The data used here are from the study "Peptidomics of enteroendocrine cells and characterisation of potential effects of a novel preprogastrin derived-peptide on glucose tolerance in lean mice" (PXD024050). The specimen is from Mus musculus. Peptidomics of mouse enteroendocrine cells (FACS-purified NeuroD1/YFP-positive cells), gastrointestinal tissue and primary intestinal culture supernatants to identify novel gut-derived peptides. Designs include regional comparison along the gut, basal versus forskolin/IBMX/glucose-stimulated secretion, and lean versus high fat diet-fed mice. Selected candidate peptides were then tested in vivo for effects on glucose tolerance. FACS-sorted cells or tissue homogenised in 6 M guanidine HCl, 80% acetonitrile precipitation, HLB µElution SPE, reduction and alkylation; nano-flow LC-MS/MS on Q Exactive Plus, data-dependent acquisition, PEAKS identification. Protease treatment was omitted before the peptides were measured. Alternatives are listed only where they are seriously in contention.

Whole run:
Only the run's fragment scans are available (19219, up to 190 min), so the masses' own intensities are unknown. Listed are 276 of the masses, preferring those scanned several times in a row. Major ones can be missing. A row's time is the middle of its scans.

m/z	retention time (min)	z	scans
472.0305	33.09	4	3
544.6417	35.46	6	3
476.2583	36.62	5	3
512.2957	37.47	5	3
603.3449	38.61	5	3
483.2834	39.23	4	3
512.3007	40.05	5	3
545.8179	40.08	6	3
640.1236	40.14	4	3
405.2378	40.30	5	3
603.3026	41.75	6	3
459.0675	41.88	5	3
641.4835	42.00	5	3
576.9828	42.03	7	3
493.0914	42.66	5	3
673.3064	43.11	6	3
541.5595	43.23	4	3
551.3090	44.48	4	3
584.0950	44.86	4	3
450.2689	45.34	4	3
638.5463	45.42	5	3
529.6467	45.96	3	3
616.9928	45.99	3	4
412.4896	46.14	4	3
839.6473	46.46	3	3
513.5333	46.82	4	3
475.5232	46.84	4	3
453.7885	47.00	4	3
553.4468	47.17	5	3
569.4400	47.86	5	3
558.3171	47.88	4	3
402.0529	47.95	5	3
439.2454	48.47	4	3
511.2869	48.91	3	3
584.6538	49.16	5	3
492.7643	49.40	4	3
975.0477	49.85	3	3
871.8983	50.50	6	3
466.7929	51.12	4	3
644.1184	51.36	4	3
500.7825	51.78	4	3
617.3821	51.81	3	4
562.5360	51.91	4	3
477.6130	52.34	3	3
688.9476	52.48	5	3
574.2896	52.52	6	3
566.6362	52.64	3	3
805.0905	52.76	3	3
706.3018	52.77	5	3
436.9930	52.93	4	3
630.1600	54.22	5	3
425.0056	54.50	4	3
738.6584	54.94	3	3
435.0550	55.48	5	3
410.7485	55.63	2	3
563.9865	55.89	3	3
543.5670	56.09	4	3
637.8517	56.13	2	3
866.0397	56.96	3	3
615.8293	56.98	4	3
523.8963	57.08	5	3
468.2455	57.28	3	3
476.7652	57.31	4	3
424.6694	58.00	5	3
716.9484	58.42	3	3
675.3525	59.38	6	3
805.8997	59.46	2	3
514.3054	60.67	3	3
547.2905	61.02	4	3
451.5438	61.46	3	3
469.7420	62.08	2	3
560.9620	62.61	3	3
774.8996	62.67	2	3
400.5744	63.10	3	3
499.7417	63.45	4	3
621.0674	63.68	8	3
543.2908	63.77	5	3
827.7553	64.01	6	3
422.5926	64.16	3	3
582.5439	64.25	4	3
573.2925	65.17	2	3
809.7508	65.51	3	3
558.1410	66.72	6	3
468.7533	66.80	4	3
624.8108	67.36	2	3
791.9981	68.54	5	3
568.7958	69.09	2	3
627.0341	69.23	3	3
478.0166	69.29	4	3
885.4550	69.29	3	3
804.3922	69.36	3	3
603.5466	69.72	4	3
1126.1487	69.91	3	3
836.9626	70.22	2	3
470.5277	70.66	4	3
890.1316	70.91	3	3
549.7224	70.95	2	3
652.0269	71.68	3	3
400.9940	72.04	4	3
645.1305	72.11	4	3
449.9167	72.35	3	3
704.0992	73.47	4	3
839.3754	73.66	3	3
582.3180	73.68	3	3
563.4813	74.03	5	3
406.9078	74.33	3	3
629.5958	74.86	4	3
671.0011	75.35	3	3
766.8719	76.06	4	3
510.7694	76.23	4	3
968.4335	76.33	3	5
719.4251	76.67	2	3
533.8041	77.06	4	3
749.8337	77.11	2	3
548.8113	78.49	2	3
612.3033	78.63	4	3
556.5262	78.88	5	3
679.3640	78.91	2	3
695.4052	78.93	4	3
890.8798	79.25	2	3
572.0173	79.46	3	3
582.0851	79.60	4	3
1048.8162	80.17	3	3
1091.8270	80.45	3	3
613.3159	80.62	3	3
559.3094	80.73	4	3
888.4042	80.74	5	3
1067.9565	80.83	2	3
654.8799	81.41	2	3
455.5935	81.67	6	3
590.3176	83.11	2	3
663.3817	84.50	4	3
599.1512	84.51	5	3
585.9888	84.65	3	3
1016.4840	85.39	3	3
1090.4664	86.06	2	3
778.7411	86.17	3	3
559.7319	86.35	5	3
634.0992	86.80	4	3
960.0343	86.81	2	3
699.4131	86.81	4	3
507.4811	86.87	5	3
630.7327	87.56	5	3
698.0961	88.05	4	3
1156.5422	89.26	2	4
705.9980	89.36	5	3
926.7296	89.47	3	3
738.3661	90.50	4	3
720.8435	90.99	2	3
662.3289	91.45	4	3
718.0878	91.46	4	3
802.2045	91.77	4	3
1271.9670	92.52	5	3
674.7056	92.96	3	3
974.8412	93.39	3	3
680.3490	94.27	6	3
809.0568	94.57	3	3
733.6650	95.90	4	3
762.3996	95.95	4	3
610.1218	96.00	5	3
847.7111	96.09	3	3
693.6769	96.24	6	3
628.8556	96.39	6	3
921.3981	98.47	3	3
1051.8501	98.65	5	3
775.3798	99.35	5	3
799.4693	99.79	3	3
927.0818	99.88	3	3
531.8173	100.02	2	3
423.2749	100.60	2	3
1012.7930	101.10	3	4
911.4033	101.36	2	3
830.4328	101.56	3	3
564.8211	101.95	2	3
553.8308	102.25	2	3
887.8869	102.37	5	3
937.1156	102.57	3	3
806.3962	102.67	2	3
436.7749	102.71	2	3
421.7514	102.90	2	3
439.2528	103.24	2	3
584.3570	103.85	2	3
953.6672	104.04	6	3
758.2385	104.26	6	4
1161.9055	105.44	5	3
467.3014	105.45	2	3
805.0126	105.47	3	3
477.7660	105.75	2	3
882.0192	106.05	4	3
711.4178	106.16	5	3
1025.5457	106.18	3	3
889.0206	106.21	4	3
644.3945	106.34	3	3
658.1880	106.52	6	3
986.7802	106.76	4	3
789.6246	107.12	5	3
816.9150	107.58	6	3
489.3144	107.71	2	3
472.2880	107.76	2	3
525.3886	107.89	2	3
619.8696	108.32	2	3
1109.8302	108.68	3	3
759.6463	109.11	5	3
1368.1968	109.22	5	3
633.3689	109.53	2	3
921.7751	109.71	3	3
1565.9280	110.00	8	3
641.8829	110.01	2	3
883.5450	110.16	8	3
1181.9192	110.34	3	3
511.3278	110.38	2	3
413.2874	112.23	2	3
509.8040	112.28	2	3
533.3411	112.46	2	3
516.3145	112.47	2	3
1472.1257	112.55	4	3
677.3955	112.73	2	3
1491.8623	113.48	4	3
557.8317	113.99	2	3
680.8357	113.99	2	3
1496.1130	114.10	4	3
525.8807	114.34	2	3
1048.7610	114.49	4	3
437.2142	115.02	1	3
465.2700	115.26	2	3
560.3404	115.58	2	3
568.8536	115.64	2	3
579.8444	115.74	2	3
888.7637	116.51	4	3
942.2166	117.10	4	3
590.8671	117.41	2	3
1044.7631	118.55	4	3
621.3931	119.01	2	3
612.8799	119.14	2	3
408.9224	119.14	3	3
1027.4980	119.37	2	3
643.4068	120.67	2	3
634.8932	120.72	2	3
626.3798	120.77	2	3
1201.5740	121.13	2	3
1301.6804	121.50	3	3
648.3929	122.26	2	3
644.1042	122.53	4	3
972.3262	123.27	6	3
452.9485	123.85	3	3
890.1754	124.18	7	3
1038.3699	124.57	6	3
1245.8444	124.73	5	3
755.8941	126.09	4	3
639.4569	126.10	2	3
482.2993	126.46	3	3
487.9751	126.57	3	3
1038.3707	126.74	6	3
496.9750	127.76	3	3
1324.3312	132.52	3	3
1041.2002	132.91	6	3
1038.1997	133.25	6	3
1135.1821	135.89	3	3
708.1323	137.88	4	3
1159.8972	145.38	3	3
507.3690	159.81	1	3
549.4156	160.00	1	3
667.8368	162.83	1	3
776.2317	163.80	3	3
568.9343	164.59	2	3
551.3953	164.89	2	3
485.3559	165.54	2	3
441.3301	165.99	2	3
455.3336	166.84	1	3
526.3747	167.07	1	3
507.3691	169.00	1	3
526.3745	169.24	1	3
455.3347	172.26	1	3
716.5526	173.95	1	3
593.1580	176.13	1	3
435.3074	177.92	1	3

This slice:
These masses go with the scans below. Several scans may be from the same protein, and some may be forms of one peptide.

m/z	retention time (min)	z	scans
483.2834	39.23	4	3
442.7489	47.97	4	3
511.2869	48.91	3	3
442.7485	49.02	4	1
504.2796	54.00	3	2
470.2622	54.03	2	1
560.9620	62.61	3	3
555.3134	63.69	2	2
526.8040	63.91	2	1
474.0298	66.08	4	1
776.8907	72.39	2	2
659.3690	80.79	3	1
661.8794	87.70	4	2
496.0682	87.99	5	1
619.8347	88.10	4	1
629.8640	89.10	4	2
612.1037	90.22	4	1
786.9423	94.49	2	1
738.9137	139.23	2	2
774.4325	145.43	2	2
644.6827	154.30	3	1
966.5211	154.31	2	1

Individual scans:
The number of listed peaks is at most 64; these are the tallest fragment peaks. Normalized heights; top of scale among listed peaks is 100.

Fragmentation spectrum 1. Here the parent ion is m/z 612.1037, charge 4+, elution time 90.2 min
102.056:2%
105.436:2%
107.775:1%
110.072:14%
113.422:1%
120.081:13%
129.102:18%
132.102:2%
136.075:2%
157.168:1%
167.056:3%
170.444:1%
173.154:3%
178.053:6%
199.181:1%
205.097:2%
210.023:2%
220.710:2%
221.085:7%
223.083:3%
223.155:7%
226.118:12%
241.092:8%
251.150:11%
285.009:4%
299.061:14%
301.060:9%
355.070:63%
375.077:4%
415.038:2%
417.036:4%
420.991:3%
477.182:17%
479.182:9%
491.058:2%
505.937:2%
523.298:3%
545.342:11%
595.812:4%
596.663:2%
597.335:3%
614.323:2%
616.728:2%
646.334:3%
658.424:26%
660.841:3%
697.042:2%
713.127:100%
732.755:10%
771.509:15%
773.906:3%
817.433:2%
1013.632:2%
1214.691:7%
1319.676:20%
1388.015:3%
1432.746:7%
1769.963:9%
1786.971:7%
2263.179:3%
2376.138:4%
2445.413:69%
Ranking: {"HLQLAIRNDEELNKLLGRVTI": "secure, 99%"}
Source protein: Histone H2A type 1-B (H2ac4, C0HKE1) (or a close relative)
Annotation: 658.424 is y6; 1319.676 is b11; 771.509 is y7; 110.072 is immonium H; 251.150 is b2; 545.342 is y5; 1769.963 is y15; 1432.746 is b12; 223.155 is a2; 595.812 is b10++; 773.906 is b13++; 596.663 is b15+++; 1013.632 is y9; 132.102 is y1; 102.056 is immonium E

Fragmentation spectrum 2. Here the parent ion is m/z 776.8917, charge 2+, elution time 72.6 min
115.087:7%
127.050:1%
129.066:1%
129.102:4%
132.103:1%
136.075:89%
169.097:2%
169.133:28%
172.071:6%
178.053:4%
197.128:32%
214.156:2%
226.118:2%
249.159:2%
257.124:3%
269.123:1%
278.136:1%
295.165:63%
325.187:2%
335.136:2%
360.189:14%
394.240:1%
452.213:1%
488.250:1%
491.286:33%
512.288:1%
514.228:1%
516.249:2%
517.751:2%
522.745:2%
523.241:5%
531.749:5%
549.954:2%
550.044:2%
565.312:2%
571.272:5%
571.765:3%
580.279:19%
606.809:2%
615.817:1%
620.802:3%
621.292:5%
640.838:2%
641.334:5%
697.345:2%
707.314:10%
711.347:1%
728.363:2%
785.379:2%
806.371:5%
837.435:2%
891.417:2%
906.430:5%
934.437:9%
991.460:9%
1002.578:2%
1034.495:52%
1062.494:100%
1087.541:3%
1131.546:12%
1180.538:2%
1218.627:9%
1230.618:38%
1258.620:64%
Ranking: {"GNYSERVGAGAPVYL": "secure, 99%"}
Source protein: Histone H2A type 1-B (H2ac4, C0HKE1) (or a close relative)
Annotation: 1062.494 is b11; 136.075 is immonium Y; 1258.620 is b13; 295.165 is y2; 1230.618 is a13; 491.286 is y4; 197.128 is int. PV; 169.133 is int. PV-CO; 580.279 is b12++; 360.189 is int. PVY; 707.314 is b6; 991.460 is b10; 1218.627 is y12; 934.437 is b9; 172.071 is b2; 531.749 is b11++; 621.292 is b13-NH3++; 806.371 is b7; 523.241 is b11-NH3++; 571.272 is b12-H2O++; 571.765 is b12-NH3++; 257.124 is int. GAGA; 620.802 is b13-H2O++; 522.745 is b11-H2O++; 226.118 is int. GAP; 169.097 is int. AP; 1002.578 is y10; 335.136 is b3; 325.187 is int. GAPV; 711.347 is b14++; 129.066 is int. GA; 394.240 is y3; 132.103 is y1

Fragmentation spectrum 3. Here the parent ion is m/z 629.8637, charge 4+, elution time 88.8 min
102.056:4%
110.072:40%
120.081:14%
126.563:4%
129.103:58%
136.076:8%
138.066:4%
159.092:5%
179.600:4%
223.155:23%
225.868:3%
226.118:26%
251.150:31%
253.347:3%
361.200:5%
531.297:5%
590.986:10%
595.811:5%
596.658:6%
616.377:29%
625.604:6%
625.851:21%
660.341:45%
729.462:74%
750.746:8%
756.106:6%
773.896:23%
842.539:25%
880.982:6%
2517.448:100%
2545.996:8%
Against scan 1, this peptide measures about 71.04 Da heavier. Recurring here: scan 1's b2, b10++, b13++ and b15+++. Shifted by that mass: scan 1's y5 to 616.377 (y6 here), y6 to 729.462 (y7 here), y7 to 842.539 (y8 here).
Ranking: {"HLQLAIRNDEELNKLLGRVTIA": "probable, 90%"}
Source protein: Histone H2A type 1-B (H2ac4, C0HKE1) (or a close relative)
Annotation: 729.462 is y7; 660.341 is b11++; 110.072 is immonium H; 251.150 is b2; 616.377 is y6; 842.539 is y8; 223.155 is a2; 773.896 is b13++; 625.604 is p-NH3++++; 596.658 is b15+++; 756.106 is y20+++; 595.811 is b10++; 361.200 is b3-H2O; 531.297 is b9++; 102.056 is immonium E

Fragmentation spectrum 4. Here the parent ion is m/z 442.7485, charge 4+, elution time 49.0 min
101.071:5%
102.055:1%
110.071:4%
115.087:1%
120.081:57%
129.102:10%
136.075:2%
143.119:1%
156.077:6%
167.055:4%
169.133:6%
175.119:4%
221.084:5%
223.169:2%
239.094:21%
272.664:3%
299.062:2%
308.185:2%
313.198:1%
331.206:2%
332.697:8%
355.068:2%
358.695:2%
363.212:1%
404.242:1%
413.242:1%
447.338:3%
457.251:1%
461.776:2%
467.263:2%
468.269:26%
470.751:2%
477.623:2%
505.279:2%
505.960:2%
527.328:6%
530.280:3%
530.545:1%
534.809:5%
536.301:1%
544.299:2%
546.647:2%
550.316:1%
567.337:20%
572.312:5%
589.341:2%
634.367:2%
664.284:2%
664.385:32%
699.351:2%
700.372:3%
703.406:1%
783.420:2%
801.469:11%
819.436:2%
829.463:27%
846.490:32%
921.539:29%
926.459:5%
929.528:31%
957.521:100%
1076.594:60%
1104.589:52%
Ranking: {"TRSSRAGLQFPVGRVH": "secure, 99%"}
Source protein: Histone H2A type 1-B (H2ac4, C0HKE1) (or a close relative)
Annotation: 957.521 is b9; 1076.594 is a10; 120.081 is immonium F; 1104.589 is b10; 664.385 is y6; 929.528 is a9; 829.463 is b8; 468.269 is y4; 567.337 is y5; 801.469 is a8; 332.697 is y6++; 156.077 is y1; 101.071 is immonium Q; 110.071 is immonium H; 505.279 is b14+++; 358.695 is b7++; 699.351 is b7-NH3; 470.751 is b9-NH3++; 703.406 is y13-H2O++; 550.316 is y5-NH3; 313.198 is int. VGR

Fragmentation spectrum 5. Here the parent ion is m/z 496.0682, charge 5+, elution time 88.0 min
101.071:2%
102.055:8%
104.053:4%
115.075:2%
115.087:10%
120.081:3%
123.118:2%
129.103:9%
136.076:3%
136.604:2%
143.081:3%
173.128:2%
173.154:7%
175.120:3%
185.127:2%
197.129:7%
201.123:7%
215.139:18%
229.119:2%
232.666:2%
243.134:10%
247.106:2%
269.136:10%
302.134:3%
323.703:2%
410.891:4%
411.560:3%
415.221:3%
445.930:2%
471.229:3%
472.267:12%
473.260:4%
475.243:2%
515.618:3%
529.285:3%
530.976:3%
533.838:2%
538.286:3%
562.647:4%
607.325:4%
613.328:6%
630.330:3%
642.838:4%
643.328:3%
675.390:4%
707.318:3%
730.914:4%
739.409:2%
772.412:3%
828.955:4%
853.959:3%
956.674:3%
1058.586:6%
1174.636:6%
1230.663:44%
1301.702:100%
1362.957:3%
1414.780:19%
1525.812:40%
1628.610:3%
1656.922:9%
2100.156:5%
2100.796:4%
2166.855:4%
Ranking: {"EYLTAEILELAGNAARDNKKTR": "probable, 90%"}
Source protein: Histone H2A type 1-B (H2ac4, C0HKE1) (or a close relative)
Annotation: 1301.702 is y12; 1230.663 is y11; 1525.812 is y14-H2O; 1414.780 is y13; 215.139 is int. LT; 472.267 is y13+++; 115.087 is int. AA-CO; 243.134 is int. EI; 1656.922 is y15; 102.055 is a1; 197.129 is int. LT-H2O; 828.955 is y15++; 642.838 is y12-NH3++; 607.325 is y11-NH3++; 410.891 is y11+++; 415.221 is int. LTAE; 136.076 is immonium Y; 772.412 is y14++; 175.120 is y1; 302.134 is int. TAE; 143.081 is int. AA; 707.318 is b6; 323.703 is y5++; 185.127 is int. LA

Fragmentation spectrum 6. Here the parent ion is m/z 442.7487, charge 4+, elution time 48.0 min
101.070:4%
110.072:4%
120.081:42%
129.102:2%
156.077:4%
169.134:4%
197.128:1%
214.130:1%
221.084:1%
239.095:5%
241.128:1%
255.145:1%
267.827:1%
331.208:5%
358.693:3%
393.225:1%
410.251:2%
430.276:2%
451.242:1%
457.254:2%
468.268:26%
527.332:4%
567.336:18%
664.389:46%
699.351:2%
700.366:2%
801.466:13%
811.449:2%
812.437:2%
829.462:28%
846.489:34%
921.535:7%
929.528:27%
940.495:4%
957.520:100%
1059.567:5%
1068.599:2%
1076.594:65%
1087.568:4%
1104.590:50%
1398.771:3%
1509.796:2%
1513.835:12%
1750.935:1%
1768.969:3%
Same precursor as scan 4. Shared peaks include that scan's b7++, b8, b9, b10, y1, y4, y5 and y6.
Ranking: {"TRSSRAGLQFPVGRVH": "secure, 99%"}
Source protein: Histone H2A type 1-B (H2ac4, C0HKE1) (or a close relative)
Annotation: 957.520 is b9; 1076.594 is a10; 1104.590 is b10; 664.389 is y6; 120.081 is immonium F; 829.462 is b8; 929.528 is a9; 468.268 is y4; 567.336 is y5; 801.466 is a8; 1513.835 is b14; 1087.568 is b10-NH3; 169.134 is int. PV-CO; 156.077 is y1; 101.070 is immonium Q; 110.072 is immonium H; 940.495 is b9-NH3; 358.693 is b7++; 410.251 is int. PVGR; 812.437 is b8-NH3; 811.449 is y7; 699.351 is b7-NH3; 451.242 is y4-NH3; 197.128 is int. PV; 255.145 is y2; 214.130 is int. GR; 241.128 is b2-NH3

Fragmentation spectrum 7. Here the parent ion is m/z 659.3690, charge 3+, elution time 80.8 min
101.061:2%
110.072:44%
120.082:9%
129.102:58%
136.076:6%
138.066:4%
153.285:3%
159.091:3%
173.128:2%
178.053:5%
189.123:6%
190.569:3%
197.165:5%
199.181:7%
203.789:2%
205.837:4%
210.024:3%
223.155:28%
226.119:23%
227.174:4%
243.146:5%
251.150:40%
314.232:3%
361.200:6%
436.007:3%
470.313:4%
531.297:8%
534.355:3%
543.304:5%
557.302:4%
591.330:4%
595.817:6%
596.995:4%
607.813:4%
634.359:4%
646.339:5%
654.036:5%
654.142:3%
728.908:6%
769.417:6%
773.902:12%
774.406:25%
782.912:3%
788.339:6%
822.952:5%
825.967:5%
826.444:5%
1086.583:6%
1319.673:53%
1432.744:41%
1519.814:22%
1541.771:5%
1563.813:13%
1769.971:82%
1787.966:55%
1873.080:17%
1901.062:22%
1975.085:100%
Relative to scan 1, this peptide measures about 469.30 Da lighter. Shared peaks include that scan's b2, b10++, b11, b12 and b13++. Shifted by that mass: that scan's y6 to 189.123 (y2 here).
Ranking: {"HLQLAIRNDEELNKLLG": "secure, 99%"}
Source protein: Histone H2A type 1-B (H2ac4, C0HKE1) (or a close relative)
Annotation: 1769.971 is b15-H2O; 1787.966 is b15; 1319.673 is b11; 110.072 is immonium H; 1432.744 is b12; 251.150 is b2; 223.155 is a2; 1901.062 is b16; 773.902 is b13++; 531.297 is b9++; 199.181 is int. LL-CO; 189.123 is y2; 595.817 is b10++; 361.200 is b3-H2O; 243.146 is int. NK; 227.174 is int. LL

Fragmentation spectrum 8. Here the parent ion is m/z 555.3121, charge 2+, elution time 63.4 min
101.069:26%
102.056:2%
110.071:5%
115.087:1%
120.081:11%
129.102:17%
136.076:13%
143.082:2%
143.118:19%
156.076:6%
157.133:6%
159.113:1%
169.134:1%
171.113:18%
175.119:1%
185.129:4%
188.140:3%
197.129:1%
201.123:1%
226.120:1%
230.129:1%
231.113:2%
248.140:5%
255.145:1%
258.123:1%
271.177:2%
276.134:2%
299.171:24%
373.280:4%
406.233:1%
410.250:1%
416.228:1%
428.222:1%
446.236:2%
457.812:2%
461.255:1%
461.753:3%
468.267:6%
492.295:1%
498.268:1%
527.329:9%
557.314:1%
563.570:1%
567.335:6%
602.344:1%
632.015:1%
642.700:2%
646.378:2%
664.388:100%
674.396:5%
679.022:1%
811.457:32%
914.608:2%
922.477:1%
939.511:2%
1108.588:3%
Relative to scan 4, this peptide measures about 658.36 Da lighter. Shared peaks include scan 4's y1, y4, y5 and y6. Moved by the same mass: that scan's b8 to 171.113 (b2 here), b9 to 299.171 (b3 here), b10 to 446.236 (b4 here).
Ranking: {"GLQFPVGRVH": "probable, 95%"}
Source protein: Histone H2A type 1-B (H2ac4, C0HKE1) (or a close relative)
Annotation: 664.388 is y6; 811.457 is y7; 101.069 is immonium Q; 299.171 is b3; 143.118 is a2; 171.113 is b2; 120.081 is immonium F; 156.076 is y1; 567.335 is y5; 468.267 is y4; 110.071 is immonium H; 248.140 is int. QF-CO; 939.511 is y8; 271.177 is a3; 276.134 is int. QF; 446.236 is b4; 255.145 is y2; 406.233 is y7++; 410.250 is int. PVGR; 169.134 is int. PV-CO; 197.129 is int. PV

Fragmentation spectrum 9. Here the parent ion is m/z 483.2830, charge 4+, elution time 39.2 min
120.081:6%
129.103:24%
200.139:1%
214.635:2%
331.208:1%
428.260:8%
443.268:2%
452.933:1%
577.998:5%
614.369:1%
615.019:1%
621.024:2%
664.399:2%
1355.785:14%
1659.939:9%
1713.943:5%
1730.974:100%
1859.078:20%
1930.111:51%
Ranking: {"AKAKTRSSRAGLQFPVGR": "probable, 90%"}
Source protein: Histone H2A type 1-B (H2ac4, C0HKE1) (or a close relative)
Annotation: 1730.974 is y16; 1930.111 is p; 1859.078 is y17; 1355.785 is b13; 1659.939 is y15; 428.260 is y4; 120.081 is immonium F; 1713.943 is y16-NH3; 214.635 is y4++; 200.139 is b2; 614.369 is b12++; 331.208 is y3

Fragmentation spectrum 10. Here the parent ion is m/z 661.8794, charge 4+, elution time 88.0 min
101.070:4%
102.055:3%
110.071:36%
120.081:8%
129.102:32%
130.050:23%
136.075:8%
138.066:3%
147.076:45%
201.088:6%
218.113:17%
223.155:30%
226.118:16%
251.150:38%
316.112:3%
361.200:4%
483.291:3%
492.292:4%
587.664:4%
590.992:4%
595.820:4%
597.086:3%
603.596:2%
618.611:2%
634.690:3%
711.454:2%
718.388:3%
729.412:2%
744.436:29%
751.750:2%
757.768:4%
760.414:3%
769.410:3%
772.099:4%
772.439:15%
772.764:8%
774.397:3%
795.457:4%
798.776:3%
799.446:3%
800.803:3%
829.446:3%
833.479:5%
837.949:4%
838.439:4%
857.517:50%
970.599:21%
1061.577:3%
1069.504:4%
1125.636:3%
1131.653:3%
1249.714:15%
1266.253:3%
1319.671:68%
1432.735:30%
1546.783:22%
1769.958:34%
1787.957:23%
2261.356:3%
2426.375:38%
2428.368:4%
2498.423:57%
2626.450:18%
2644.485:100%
Relative to scan 3, the neutral mass is about 128.06 Da heavier. The peaks in common include that scan's b2 and b10++. Moved by the same mass, divided by the ion's charge: scan 3's y6 to 744.436 (y7 here), y7 to 857.517 (y8 here), y8 to 970.599 (y9 here), y20+++ to 798.776 (y21+++ here).
Ranking: {"HLQLAIRNDEELNKLLGRVTIAQ": "secure, 99%"}
Source protein: Histone H2A type 1-B (H2ac4, C0HKE1) (or a close relative)
Annotation: 2644.485 is p; 1319.671 is b11; 2498.423 is b22; 857.517 is y8; 147.076 is y1; 251.150 is b2; 110.071 is immonium H; 1769.958 is b15-H2O; 223.155 is a2; 1432.735 is b12; 744.436 is y7; 1787.957 is b15; 130.050 is y1-NH3; 1546.783 is b13; 970.599 is y9; 218.113 is y2; 1249.714 is b22++; 201.088 is y2-NH3; 833.479 is b22+++; 772.099 is b20+++; 361.200 is b3-H2O; 595.820 is b10++; 837.949 is b14++; 101.070 is immonium Q; 492.292 is b4; 798.776 is y21+++; 829.446 is b14-NH3++; 1061.577 is b9; 102.055 is immonium E

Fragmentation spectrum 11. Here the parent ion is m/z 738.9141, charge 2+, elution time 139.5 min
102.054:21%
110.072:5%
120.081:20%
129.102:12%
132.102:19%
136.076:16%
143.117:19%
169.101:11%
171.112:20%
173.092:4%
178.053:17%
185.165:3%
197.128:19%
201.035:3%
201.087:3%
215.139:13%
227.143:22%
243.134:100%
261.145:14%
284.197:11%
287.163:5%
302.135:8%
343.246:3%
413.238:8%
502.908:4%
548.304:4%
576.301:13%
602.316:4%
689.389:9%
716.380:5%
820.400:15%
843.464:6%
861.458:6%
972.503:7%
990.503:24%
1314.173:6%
Ranking: {"AVLEYLTAEILEL": "secure, 99%"}
Source protein: Histone H2A type 1-B (H2ac4, C0HKE1) (or a close relative)
Annotation: 243.134 is y2-H2O; 990.503 is b9; 102.054 is immonium E; 171.112 is b2; 143.117 is a2; 197.128 is int. LT-H2O; 132.102 is y1; 136.076 is immonium Y; 261.145 is y2; 215.139 is int. LT; 576.301 is b5; 284.197 is b3; 689.389 is b6; 413.238 is b4; 302.135 is int. TAE; 972.503 is b9-H2O; 843.464 is b8-H2O; 861.458 is b8; 548.304 is a5; 173.092 is int. TA; 201.087 is int. AE

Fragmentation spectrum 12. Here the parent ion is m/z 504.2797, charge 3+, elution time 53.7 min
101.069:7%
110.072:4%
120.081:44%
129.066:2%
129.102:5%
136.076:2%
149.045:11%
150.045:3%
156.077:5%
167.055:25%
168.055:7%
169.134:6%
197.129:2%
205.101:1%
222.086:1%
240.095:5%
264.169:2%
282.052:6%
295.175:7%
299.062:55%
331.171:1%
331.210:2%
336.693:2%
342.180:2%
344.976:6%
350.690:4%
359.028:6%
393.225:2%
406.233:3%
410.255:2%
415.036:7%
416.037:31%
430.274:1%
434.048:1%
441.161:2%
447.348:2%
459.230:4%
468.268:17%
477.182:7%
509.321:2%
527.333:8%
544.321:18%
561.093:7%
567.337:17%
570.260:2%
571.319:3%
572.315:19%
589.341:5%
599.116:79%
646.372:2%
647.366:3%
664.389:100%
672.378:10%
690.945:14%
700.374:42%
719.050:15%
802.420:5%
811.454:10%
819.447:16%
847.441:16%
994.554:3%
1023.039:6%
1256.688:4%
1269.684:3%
Compared with scan 4, this peptide measures about 257.15 Da lighter. The peaks in common include scan 4's y1, y4, y5 and y6. Moved by the same mass: scan 4's b8 to 572.315 (b6 here), b9 to 700.374 (b7 here), b10 to 847.441 (b8 here).
Ranking: {"SSRAGLQFPVGRVH": "secure, 99%"}
Source protein: Histone H2A type 1-B (H2ac4, C0HKE1) (or a close relative)
Annotation: 664.389 is y6; 120.081 is immonium F; 700.374 is b7; 572.315 is b6; 544.321 is a6; 567.337 is y5; 468.268 is y4; 847.441 is b8; 819.447 is a8; 811.454 is y7; 672.378 is a7; 169.134 is int. PV-CO; 156.077 is y1; 350.690 is b7++; 459.230 is b5; 1256.688 is b12; 110.072 is immonium H; 647.366 is y6-NH3; 406.233 is y7++; 197.129 is int. PV; 342.180 is b7-NH3++; 509.321 is int. PVGRV; 129.066 is int. AG; 331.171 is b3

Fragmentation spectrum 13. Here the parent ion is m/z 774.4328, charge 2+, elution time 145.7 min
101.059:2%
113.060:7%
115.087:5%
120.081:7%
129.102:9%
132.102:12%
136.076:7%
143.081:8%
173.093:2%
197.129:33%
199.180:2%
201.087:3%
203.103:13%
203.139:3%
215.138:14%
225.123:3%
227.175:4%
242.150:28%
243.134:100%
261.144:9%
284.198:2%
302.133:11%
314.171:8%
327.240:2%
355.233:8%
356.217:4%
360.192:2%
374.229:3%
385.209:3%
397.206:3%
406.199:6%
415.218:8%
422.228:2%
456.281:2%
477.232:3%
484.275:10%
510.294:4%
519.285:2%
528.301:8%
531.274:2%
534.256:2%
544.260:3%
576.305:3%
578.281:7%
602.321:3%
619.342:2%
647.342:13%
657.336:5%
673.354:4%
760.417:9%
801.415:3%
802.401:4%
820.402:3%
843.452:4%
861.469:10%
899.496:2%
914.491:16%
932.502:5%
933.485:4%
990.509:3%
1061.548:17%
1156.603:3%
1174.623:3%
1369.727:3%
Against scan 11, this peptide measures about 71.04 Da heavier. Shared peaks include scan 11's y1 and y2. Shifted by that mass: scan 11's b2 to 242.150 (b3 here), b3 to 355.233 (b4 here), b4 to 484.275 (b5 here), b5 to 647.342 (b6 here), b6 to 760.417 (b7 here).
Ranking: {"AAVLEYLTAEILEL": "secure, 99%"}
Source protein: Histone H2A type 1-B (H2ac4, C0HKE1) (or a close relative)
Annotation: 243.134 is y2-H2O; 197.129 is int. LT-H2O; 242.150 is b3; 1061.548 is b10; 914.491 is b9-H2O; 215.138 is int. LT; 647.342 is b6; 132.102 is y1; 302.133 is int. TAE; 861.469 is b8; 484.275 is b5; 261.144 is y2; 760.417 is b7; 314.171 is int. AEI; 143.081 is b2; 355.233 is b4; 415.218 is int. LTAE; 136.076 is immonium Y; 406.199 is int. LEY; 932.502 is b9; 115.087 is a2; 356.217 is y3-H2O; 843.452 is b8-H2O; 227.175 is int. IL; 1174.623 is b11; 374.229 is y3; 201.087 is int. AE; 173.093 is int. TA; 284.198 is int. AVL; 619.342 is a6; 199.180 is int. IL-CO; 327.240 is a4; 456.281 is a5

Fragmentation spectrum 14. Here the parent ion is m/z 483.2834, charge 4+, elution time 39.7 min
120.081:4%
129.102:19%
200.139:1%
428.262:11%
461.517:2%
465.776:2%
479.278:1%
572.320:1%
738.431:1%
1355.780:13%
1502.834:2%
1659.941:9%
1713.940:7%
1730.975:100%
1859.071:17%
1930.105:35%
Same precursor as scan 9. The peaks in common include scan 9's b2, b13, y4, y15, y16 and y17.
Ranking: {"AKAKTRSSRAGLQFPVGR": "probable, 90%"}
Source protein: Histone H2A type 1-B (H2ac4, C0HKE1) (or a close relative)
Annotation: 1730.975 is y16; 1930.105 is p; 1859.071 is y17; 1355.780 is b13; 428.262 is y4; 1659.941 is y15; 1713.940 is y16-NH3; 120.081 is immonium F; 1502.834 is b14; 200.139 is b2

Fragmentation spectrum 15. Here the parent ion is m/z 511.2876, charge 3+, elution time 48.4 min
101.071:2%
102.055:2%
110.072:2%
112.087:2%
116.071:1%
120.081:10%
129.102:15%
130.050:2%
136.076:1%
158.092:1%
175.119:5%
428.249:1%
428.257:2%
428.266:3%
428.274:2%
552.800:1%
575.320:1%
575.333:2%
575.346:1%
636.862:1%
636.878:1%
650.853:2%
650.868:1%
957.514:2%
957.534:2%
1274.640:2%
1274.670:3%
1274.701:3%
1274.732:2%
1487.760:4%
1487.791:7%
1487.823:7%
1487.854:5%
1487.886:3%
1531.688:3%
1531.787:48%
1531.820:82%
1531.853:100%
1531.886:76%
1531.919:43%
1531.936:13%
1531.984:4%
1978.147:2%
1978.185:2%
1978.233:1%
Against scan 6, the neutral mass is about 236.12 Da lighter. Recurring here: that scan's b9. Shifted by that mass: scan 6's y6 to 428.266 (y4 here), y7 to 575.333 (y5 here).
Ranking: {"TRSSRAGLQFPVGR": "probable, 90%"}
Source protein: Histone H2A type 1-B (H2ac4, C0HKE1) (or a close relative)
Annotation: 1531.853 is p; 120.081 is immonium F; 175.119 is y1; 1274.701 is y12; 428.266 is y4; 101.071 is immonium Q; 957.514 is b9; 575.333 is y5; 112.087 is immonium R-NH3; 650.853 is b12++; 158.092 is y1-NH3; 552.800 is b10++

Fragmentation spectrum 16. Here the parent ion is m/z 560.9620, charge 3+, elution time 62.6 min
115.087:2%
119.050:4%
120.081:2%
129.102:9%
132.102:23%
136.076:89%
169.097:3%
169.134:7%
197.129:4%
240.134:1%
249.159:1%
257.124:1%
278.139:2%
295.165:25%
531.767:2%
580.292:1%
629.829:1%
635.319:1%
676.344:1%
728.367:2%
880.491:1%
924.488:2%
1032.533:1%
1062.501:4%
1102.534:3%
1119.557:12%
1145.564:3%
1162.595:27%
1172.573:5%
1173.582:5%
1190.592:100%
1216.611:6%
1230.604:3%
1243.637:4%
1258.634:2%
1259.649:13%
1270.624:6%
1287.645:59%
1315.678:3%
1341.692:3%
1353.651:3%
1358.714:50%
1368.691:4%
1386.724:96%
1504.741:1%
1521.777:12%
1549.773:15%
Compared with scan 2, this peptide measures about 128.10 Da heavier. Shared peaks include scan 2's y1 and y2. Shifted by that mass: that scan's b10 to 1119.557 (b11 here), b11 to 1190.592 (b12 here), b13 to 1386.724 (b14 here).
Ranking: {"KGNYSERVGAGAPVYL": "probable, 90%"}
Source protein: Histone H2A type 1-B (H2ac4, C0HKE1) (or a close relative)
Annotation: 1190.592 is b12; 1386.724 is b14; 136.076 is immonium Y; 1287.645 is b13; 1358.714 is a14; 1162.595 is a12; 295.165 is y2; 132.102 is y1; 1549.773 is b15; 1259.649 is a13; 1119.557 is b11; 1521.777 is a15; 169.134 is int. PV-CO; 1270.624 is b13-NH3; 1173.582 is b12-H2O isotope; 1172.573 is b12-H2O; 1368.691 is b14-H2O; 197.129 is int. PV; 169.097 is b2-NH3; 1102.534 is b11-NH3; 531.767 is b10++; 257.124 is int. GAGA; 635.319 is b13-H2O++

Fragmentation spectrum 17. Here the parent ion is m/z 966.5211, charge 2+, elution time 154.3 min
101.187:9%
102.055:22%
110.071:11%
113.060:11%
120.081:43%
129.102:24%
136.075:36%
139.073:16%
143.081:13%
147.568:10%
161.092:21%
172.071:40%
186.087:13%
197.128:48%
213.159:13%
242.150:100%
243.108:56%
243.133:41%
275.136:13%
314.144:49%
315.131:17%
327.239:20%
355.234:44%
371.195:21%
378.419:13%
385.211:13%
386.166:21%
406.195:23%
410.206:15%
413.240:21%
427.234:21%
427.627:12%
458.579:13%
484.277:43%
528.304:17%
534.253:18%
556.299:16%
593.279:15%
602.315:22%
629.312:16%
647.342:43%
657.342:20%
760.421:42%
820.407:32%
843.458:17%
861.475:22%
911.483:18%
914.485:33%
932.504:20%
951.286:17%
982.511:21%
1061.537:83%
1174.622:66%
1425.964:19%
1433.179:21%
Relative to scan 13, the neutral mass is about 384.18 Da heavier. Recurring here: scan 13's b4, b5, b6, b7, b8, b9, b10 and b11.
Ranking: {"AAVLEYLTAEILELAGNAA": "secure, 99%"}
Source protein: Histone H2A type 1-B (H2ac4, C0HKE1) (or a close relative)
Annotation: 242.150 is b3; 1061.537 is b10; 1174.622 is b11; 243.108 is int. AGN; 314.144 is y4-H2O; 355.234 is b4; 647.342 is b6; 484.277 is b5; 760.421 is b7; 243.133 is int. LE; 172.071 is int. GN; 136.075 is immonium Y; 914.485 is b9-H2O; 406.195 is int. LEY; 861.475 is b8; 102.055 is immonium E; 161.092 is y2; 413.240 is int. AVLE; 386.166 is y5-NH3; 982.511 is y10-H2O; 371.195 is int. ELAG; 932.504 is b9; 327.239 is a4; 315.131 is y4-NH3; 843.458 is b8-H2O; 275.136 is y3; 213.159 is int. VL; 186.087 is int. NA; 143.081 is b2

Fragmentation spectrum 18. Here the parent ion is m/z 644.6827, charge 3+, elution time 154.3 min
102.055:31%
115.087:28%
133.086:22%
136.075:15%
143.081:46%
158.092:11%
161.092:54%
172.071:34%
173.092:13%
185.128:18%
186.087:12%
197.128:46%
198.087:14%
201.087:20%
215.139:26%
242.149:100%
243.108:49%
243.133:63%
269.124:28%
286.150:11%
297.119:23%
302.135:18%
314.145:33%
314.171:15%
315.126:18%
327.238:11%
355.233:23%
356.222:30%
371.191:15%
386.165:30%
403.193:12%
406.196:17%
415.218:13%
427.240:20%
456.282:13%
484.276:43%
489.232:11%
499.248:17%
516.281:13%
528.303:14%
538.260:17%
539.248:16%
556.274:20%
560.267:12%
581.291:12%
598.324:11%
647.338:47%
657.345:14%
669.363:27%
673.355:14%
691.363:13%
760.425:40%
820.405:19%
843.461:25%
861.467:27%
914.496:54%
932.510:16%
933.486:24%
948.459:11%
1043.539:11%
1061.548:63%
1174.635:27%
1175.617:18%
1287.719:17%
The same neutral mass as scan 17, in a different charge state and at about the same time. Shared peaks include scan 17's b5, b6, b7, b8, b9, b10, b11 and y2.
Ranking: {"AAVLEYLTAEILELAGNAA": "secure, 99%"}
Source protein: Histone H2A type 1-B (H2ac4, C0HKE1) (or a close relative)
Annotation: 242.149 is b3; 243.133 is int. LE; 1061.548 is b10; 161.092 is y2; 914.496 is b9-H2O; 243.108 is int. AGN; 647.338 is b6; 143.081 is b2; 197.128 is int. LT-H2O; 484.276 is b5; 760.425 is b7; 172.071 is int. GN; 314.145 is y4-H2O; 102.055 is immonium E; 386.165 is y5-NH3; 115.087 is a2; 861.467 is b8; 1174.635 is b11; 215.139 is int. LT; 843.461 is b8-H2O; 355.233 is b4; 201.087 is int. AE; 315.126 is y4-NH3; 185.128 is int. LA; 302.135 is int. TAE; 406.196 is int. LEY; 499.248 is y6-NH3; 1287.719 is b12; 932.510 is b9; 314.171 is int. AEI; 371.191 is int. ELAG; 136.075 is immonium Y; 173.092 is int. TA; 415.218 is int. LTAE; 516.281 is y6; 456.282 is a5; 403.193 is y5; 186.087 is int. NA; 158.092 is int. NA-CO; 1043.539 is b10-H2O; 327.238 is a4

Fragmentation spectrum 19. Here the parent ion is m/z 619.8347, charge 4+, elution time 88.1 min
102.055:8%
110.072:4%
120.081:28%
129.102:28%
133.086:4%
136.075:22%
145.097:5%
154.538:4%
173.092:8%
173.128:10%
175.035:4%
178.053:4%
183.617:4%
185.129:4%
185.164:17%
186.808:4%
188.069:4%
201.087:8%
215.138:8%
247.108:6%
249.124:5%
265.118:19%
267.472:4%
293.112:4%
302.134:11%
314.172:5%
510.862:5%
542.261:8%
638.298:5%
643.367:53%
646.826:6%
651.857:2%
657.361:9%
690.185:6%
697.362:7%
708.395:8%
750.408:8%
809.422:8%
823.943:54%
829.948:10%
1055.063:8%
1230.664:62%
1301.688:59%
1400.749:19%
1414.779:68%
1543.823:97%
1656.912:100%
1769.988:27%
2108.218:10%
Same neutral mass as scan 5, in a different charge state and at about the same time. The peaks in common include that scan's y11, y12, y13 and y15.
Ranking: {"EYLTAEILELAGNAARDNKKTR": "probable, 90%"}
Source protein: Histone H2A type 1-B (H2ac4, C0HKE1) (or a close relative)
Annotation: 1656.912 is y15; 1543.823 is y14; 1414.779 is y13; 1230.664 is y11; 1301.688 is y12; 1769.988 is y16; 136.075 is immonium Y; 265.118 is a2; 302.134 is int. TAE; 657.361 is y18+++; 215.138 is int. LT; 201.087 is int. AE; 102.055 is a1; 173.092 is int. TA; 145.097 is int. TA-CO; 314.172 is int. AEI; 293.112 is b2; 185.129 is int. LA

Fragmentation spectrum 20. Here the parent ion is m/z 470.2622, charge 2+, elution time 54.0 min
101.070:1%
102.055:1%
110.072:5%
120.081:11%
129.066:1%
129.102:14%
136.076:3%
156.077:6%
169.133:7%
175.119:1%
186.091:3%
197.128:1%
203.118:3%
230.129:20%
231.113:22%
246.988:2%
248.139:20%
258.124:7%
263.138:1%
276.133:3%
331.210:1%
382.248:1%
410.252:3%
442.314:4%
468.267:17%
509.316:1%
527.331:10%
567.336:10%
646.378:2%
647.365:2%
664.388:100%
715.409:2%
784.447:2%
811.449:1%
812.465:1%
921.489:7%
Compared with scan 8, the neutral mass is about 170.10 Da lighter. Recurring here: that scan's y1, y4, y5, y6 and y7. Moved by the same mass: that scan's b4 to 276.133 (b2 here).
Ranking: {"QFPVGRVH": "probable, 95%"}
Source protein: Histone H2A type 1-B (H2ac4, C0HKE1) (or a close relative)
Annotation: 664.388 is y6; 248.139 is a2; 468.267 is y4; 120.081 is immonium F; 567.336 is y5; 258.124 is b2-H2O; 169.133 is int. PV-CO; 156.077 is y1; 110.072 is immonium H; 276.133 is b2; 410.252 is int. PVGR; 647.365 is y6-NH3; 784.447 is b7; 197.128 is int. PV; 101.070 is a1; 509.316 is int. PVGRV; 811.449 is y7

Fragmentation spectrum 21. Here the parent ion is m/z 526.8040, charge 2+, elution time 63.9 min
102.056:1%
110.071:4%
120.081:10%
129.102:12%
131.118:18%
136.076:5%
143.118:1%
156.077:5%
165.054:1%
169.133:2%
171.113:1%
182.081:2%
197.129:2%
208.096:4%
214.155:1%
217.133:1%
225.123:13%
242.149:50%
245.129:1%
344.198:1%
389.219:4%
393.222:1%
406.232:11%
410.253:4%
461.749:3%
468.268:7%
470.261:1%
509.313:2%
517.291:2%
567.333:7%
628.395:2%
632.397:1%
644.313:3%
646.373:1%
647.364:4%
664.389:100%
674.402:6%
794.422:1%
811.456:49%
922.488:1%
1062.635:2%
Against scan 8, the neutral mass is about 57.02 Da lighter. The peaks in common include that scan's y1, y4, y5, y6, y7 and y7++. Moved by the same mass: scan 8's b3 to 242.149 (b2 here), b4 to 389.219 (b3 here).
Ranking: {"LQFPVGRVH": "secure, 98%"}
Source protein: Histone H2A type 1-B (H2ac4, C0HKE1) (or a close relative)
Annotation: 664.389 is y6; 242.149 is b2; 811.456 is y7; 225.123 is b2-NH3; 406.232 is y7++; 120.081 is immonium F; 468.268 is y4; 567.333 is y5; 156.077 is y1; 389.219 is b3; 110.071 is immonium H; 647.364 is y6-NH3; 410.253 is int. PVGR; 461.749 is y8-NH3++; 169.133 is int. PV-CO; 197.129 is int. PV; 245.129 is int. FP; 214.155 is a2; 794.422 is y7-NH3; 217.133 is int. FP-CO; 922.488 is y8-NH3; 344.198 is int. FPV; 470.261 is y8++

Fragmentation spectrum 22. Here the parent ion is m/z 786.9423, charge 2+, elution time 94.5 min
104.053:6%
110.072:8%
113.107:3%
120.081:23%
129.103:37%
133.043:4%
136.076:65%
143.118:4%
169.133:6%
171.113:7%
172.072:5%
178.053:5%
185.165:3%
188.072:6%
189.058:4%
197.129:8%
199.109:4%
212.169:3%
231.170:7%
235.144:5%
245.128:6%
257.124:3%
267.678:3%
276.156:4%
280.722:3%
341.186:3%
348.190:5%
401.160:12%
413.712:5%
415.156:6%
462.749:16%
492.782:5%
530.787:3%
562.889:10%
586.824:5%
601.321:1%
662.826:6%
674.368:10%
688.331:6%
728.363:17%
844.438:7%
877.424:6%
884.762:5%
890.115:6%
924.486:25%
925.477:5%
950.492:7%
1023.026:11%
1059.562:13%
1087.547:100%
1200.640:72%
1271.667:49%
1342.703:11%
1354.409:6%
Ranking: {"SERVGAGAPVYLAAVL": "probable, 90%"}
Source protein: Histone H2A type 1-B (H2ac4, C0HKE1) (or a close relative)
Annotation: 1087.547 is b11; 1200.640 is b12; 136.076 is immonium Y; 1271.667 is b13; 924.486 is b10; 728.363 is b8; 462.749 is b10++; 1342.703 is b14; 197.129 is int. PV; 171.113 is int. AV; 231.170 is y2; 169.133 is int. PV-CO; 348.190 is int. YLA; 143.118 is int. AV-CO; 257.124 is int. GAGA

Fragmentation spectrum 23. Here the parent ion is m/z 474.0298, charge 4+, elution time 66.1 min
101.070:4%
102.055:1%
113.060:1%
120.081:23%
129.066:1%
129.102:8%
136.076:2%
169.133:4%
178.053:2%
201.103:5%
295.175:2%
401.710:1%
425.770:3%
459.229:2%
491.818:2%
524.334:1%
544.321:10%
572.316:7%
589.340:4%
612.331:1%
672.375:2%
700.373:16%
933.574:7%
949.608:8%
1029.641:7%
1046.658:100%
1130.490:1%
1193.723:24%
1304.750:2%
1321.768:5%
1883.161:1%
Compared with scan 12, this peptide measures about 382.27 Da heavier. The peaks in common include that scan's b5, b6 and b7. Shifted by that mass: that scan's y5 to 949.608 (y8 here), y6 to 1046.658 (y9 here), y7 to 1193.723 (y10 here).
Ranking: {"SSRAGLQFPVGRVHRLL": "probable, 90%"}
Source protein: Histone H2A type 1-B (H2ac4, C0HKE1) (or a close relative)
Annotation: 1046.658 is y9; 1193.723 is y10; 120.081 is immonium F; 700.373 is b7; 544.321 is a6; 949.608 is y8; 572.316 is b6; 1029.641 is y9-NH3; 1321.768 is y11; 101.070 is immonium Q; 425.770 is y7++; 1304.750 is y11-NH3; 459.229 is b5; 672.375 is a7; 129.066 is int. AG

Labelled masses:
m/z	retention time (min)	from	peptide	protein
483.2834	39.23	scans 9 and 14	AKAKTRSSRAGLQFPVGR	H2ac4 (or a close relative)
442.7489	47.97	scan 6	TRSSRAGLQFPVGRVH	H2ac4 (or a close relative)
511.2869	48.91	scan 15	TRSSRAGLQFPVGR	H2ac4 (or a close relative)
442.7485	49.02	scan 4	TRSSRAGLQFPVGRVH	H2ac4 (or a close relative)
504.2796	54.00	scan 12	SSRAGLQFPVGRVH	H2ac4 (or a close relative)
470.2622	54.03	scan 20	QFPVGRVH	H2ac4 (or a close relative)
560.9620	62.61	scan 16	KGNYSERVGAGAPVYL	H2ac4 (or a close relative)
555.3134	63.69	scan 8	GLQFPVGRVH	H2ac4 (or a close relative)
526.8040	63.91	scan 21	LQFPVGRVH	H2ac4 (or a close relative)
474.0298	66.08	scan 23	SSRAGLQFPVGRVHRLL	H2ac4 (or a close relative)
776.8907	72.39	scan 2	GNYSERVGAGAPVYL	H2ac4 (or a close relative)
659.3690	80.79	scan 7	HLQLAIRNDEELNKLLG	H2ac4 (or a close relative)
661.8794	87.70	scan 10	HLQLAIRNDEELNKLLGRVTIAQ	H2ac4 (or a close relative)
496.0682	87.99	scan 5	EYLTAEILELAGNAARDNKKTR	H2ac4 (or a close relative)
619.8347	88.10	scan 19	EYLTAEILELAGNAARDNKKTR	H2ac4 (or a close relative)
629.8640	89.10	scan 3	HLQLAIRNDEELNKLLGRVTIA	H2ac4 (or a close relative)
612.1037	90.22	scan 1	HLQLAIRNDEELNKLLGRVTI	H2ac4 (or a close relative)
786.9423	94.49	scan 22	SERVGAGAPVYLAAVL	H2ac4 (or a close relative)
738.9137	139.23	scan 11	AVLEYLTAEILEL	H2ac4 (or a close relative)
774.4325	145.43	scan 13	AAVLEYLTAEILEL	H2ac4 (or a close relative)
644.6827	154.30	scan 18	AAVLEYLTAEILELAGNAA	H2ac4 (or a close relative)
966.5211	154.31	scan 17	AAVLEYLTAEILELAGNAA	H2ac4 (or a close relative)

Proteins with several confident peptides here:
- Scans 1, 2, 3, 4, 5, 6, 7, 8, 9, 10, 11, 12, 13, 14, 15, 16, 17, 18, 19, 20, 21, 22 and 23: 19 peptides of Histone H2A type 1-B (H2ac4, C0HKE1). These scans cover residues 13-35, 37-78 and 83-105 of its 130 residues. Each could also come from a close relative.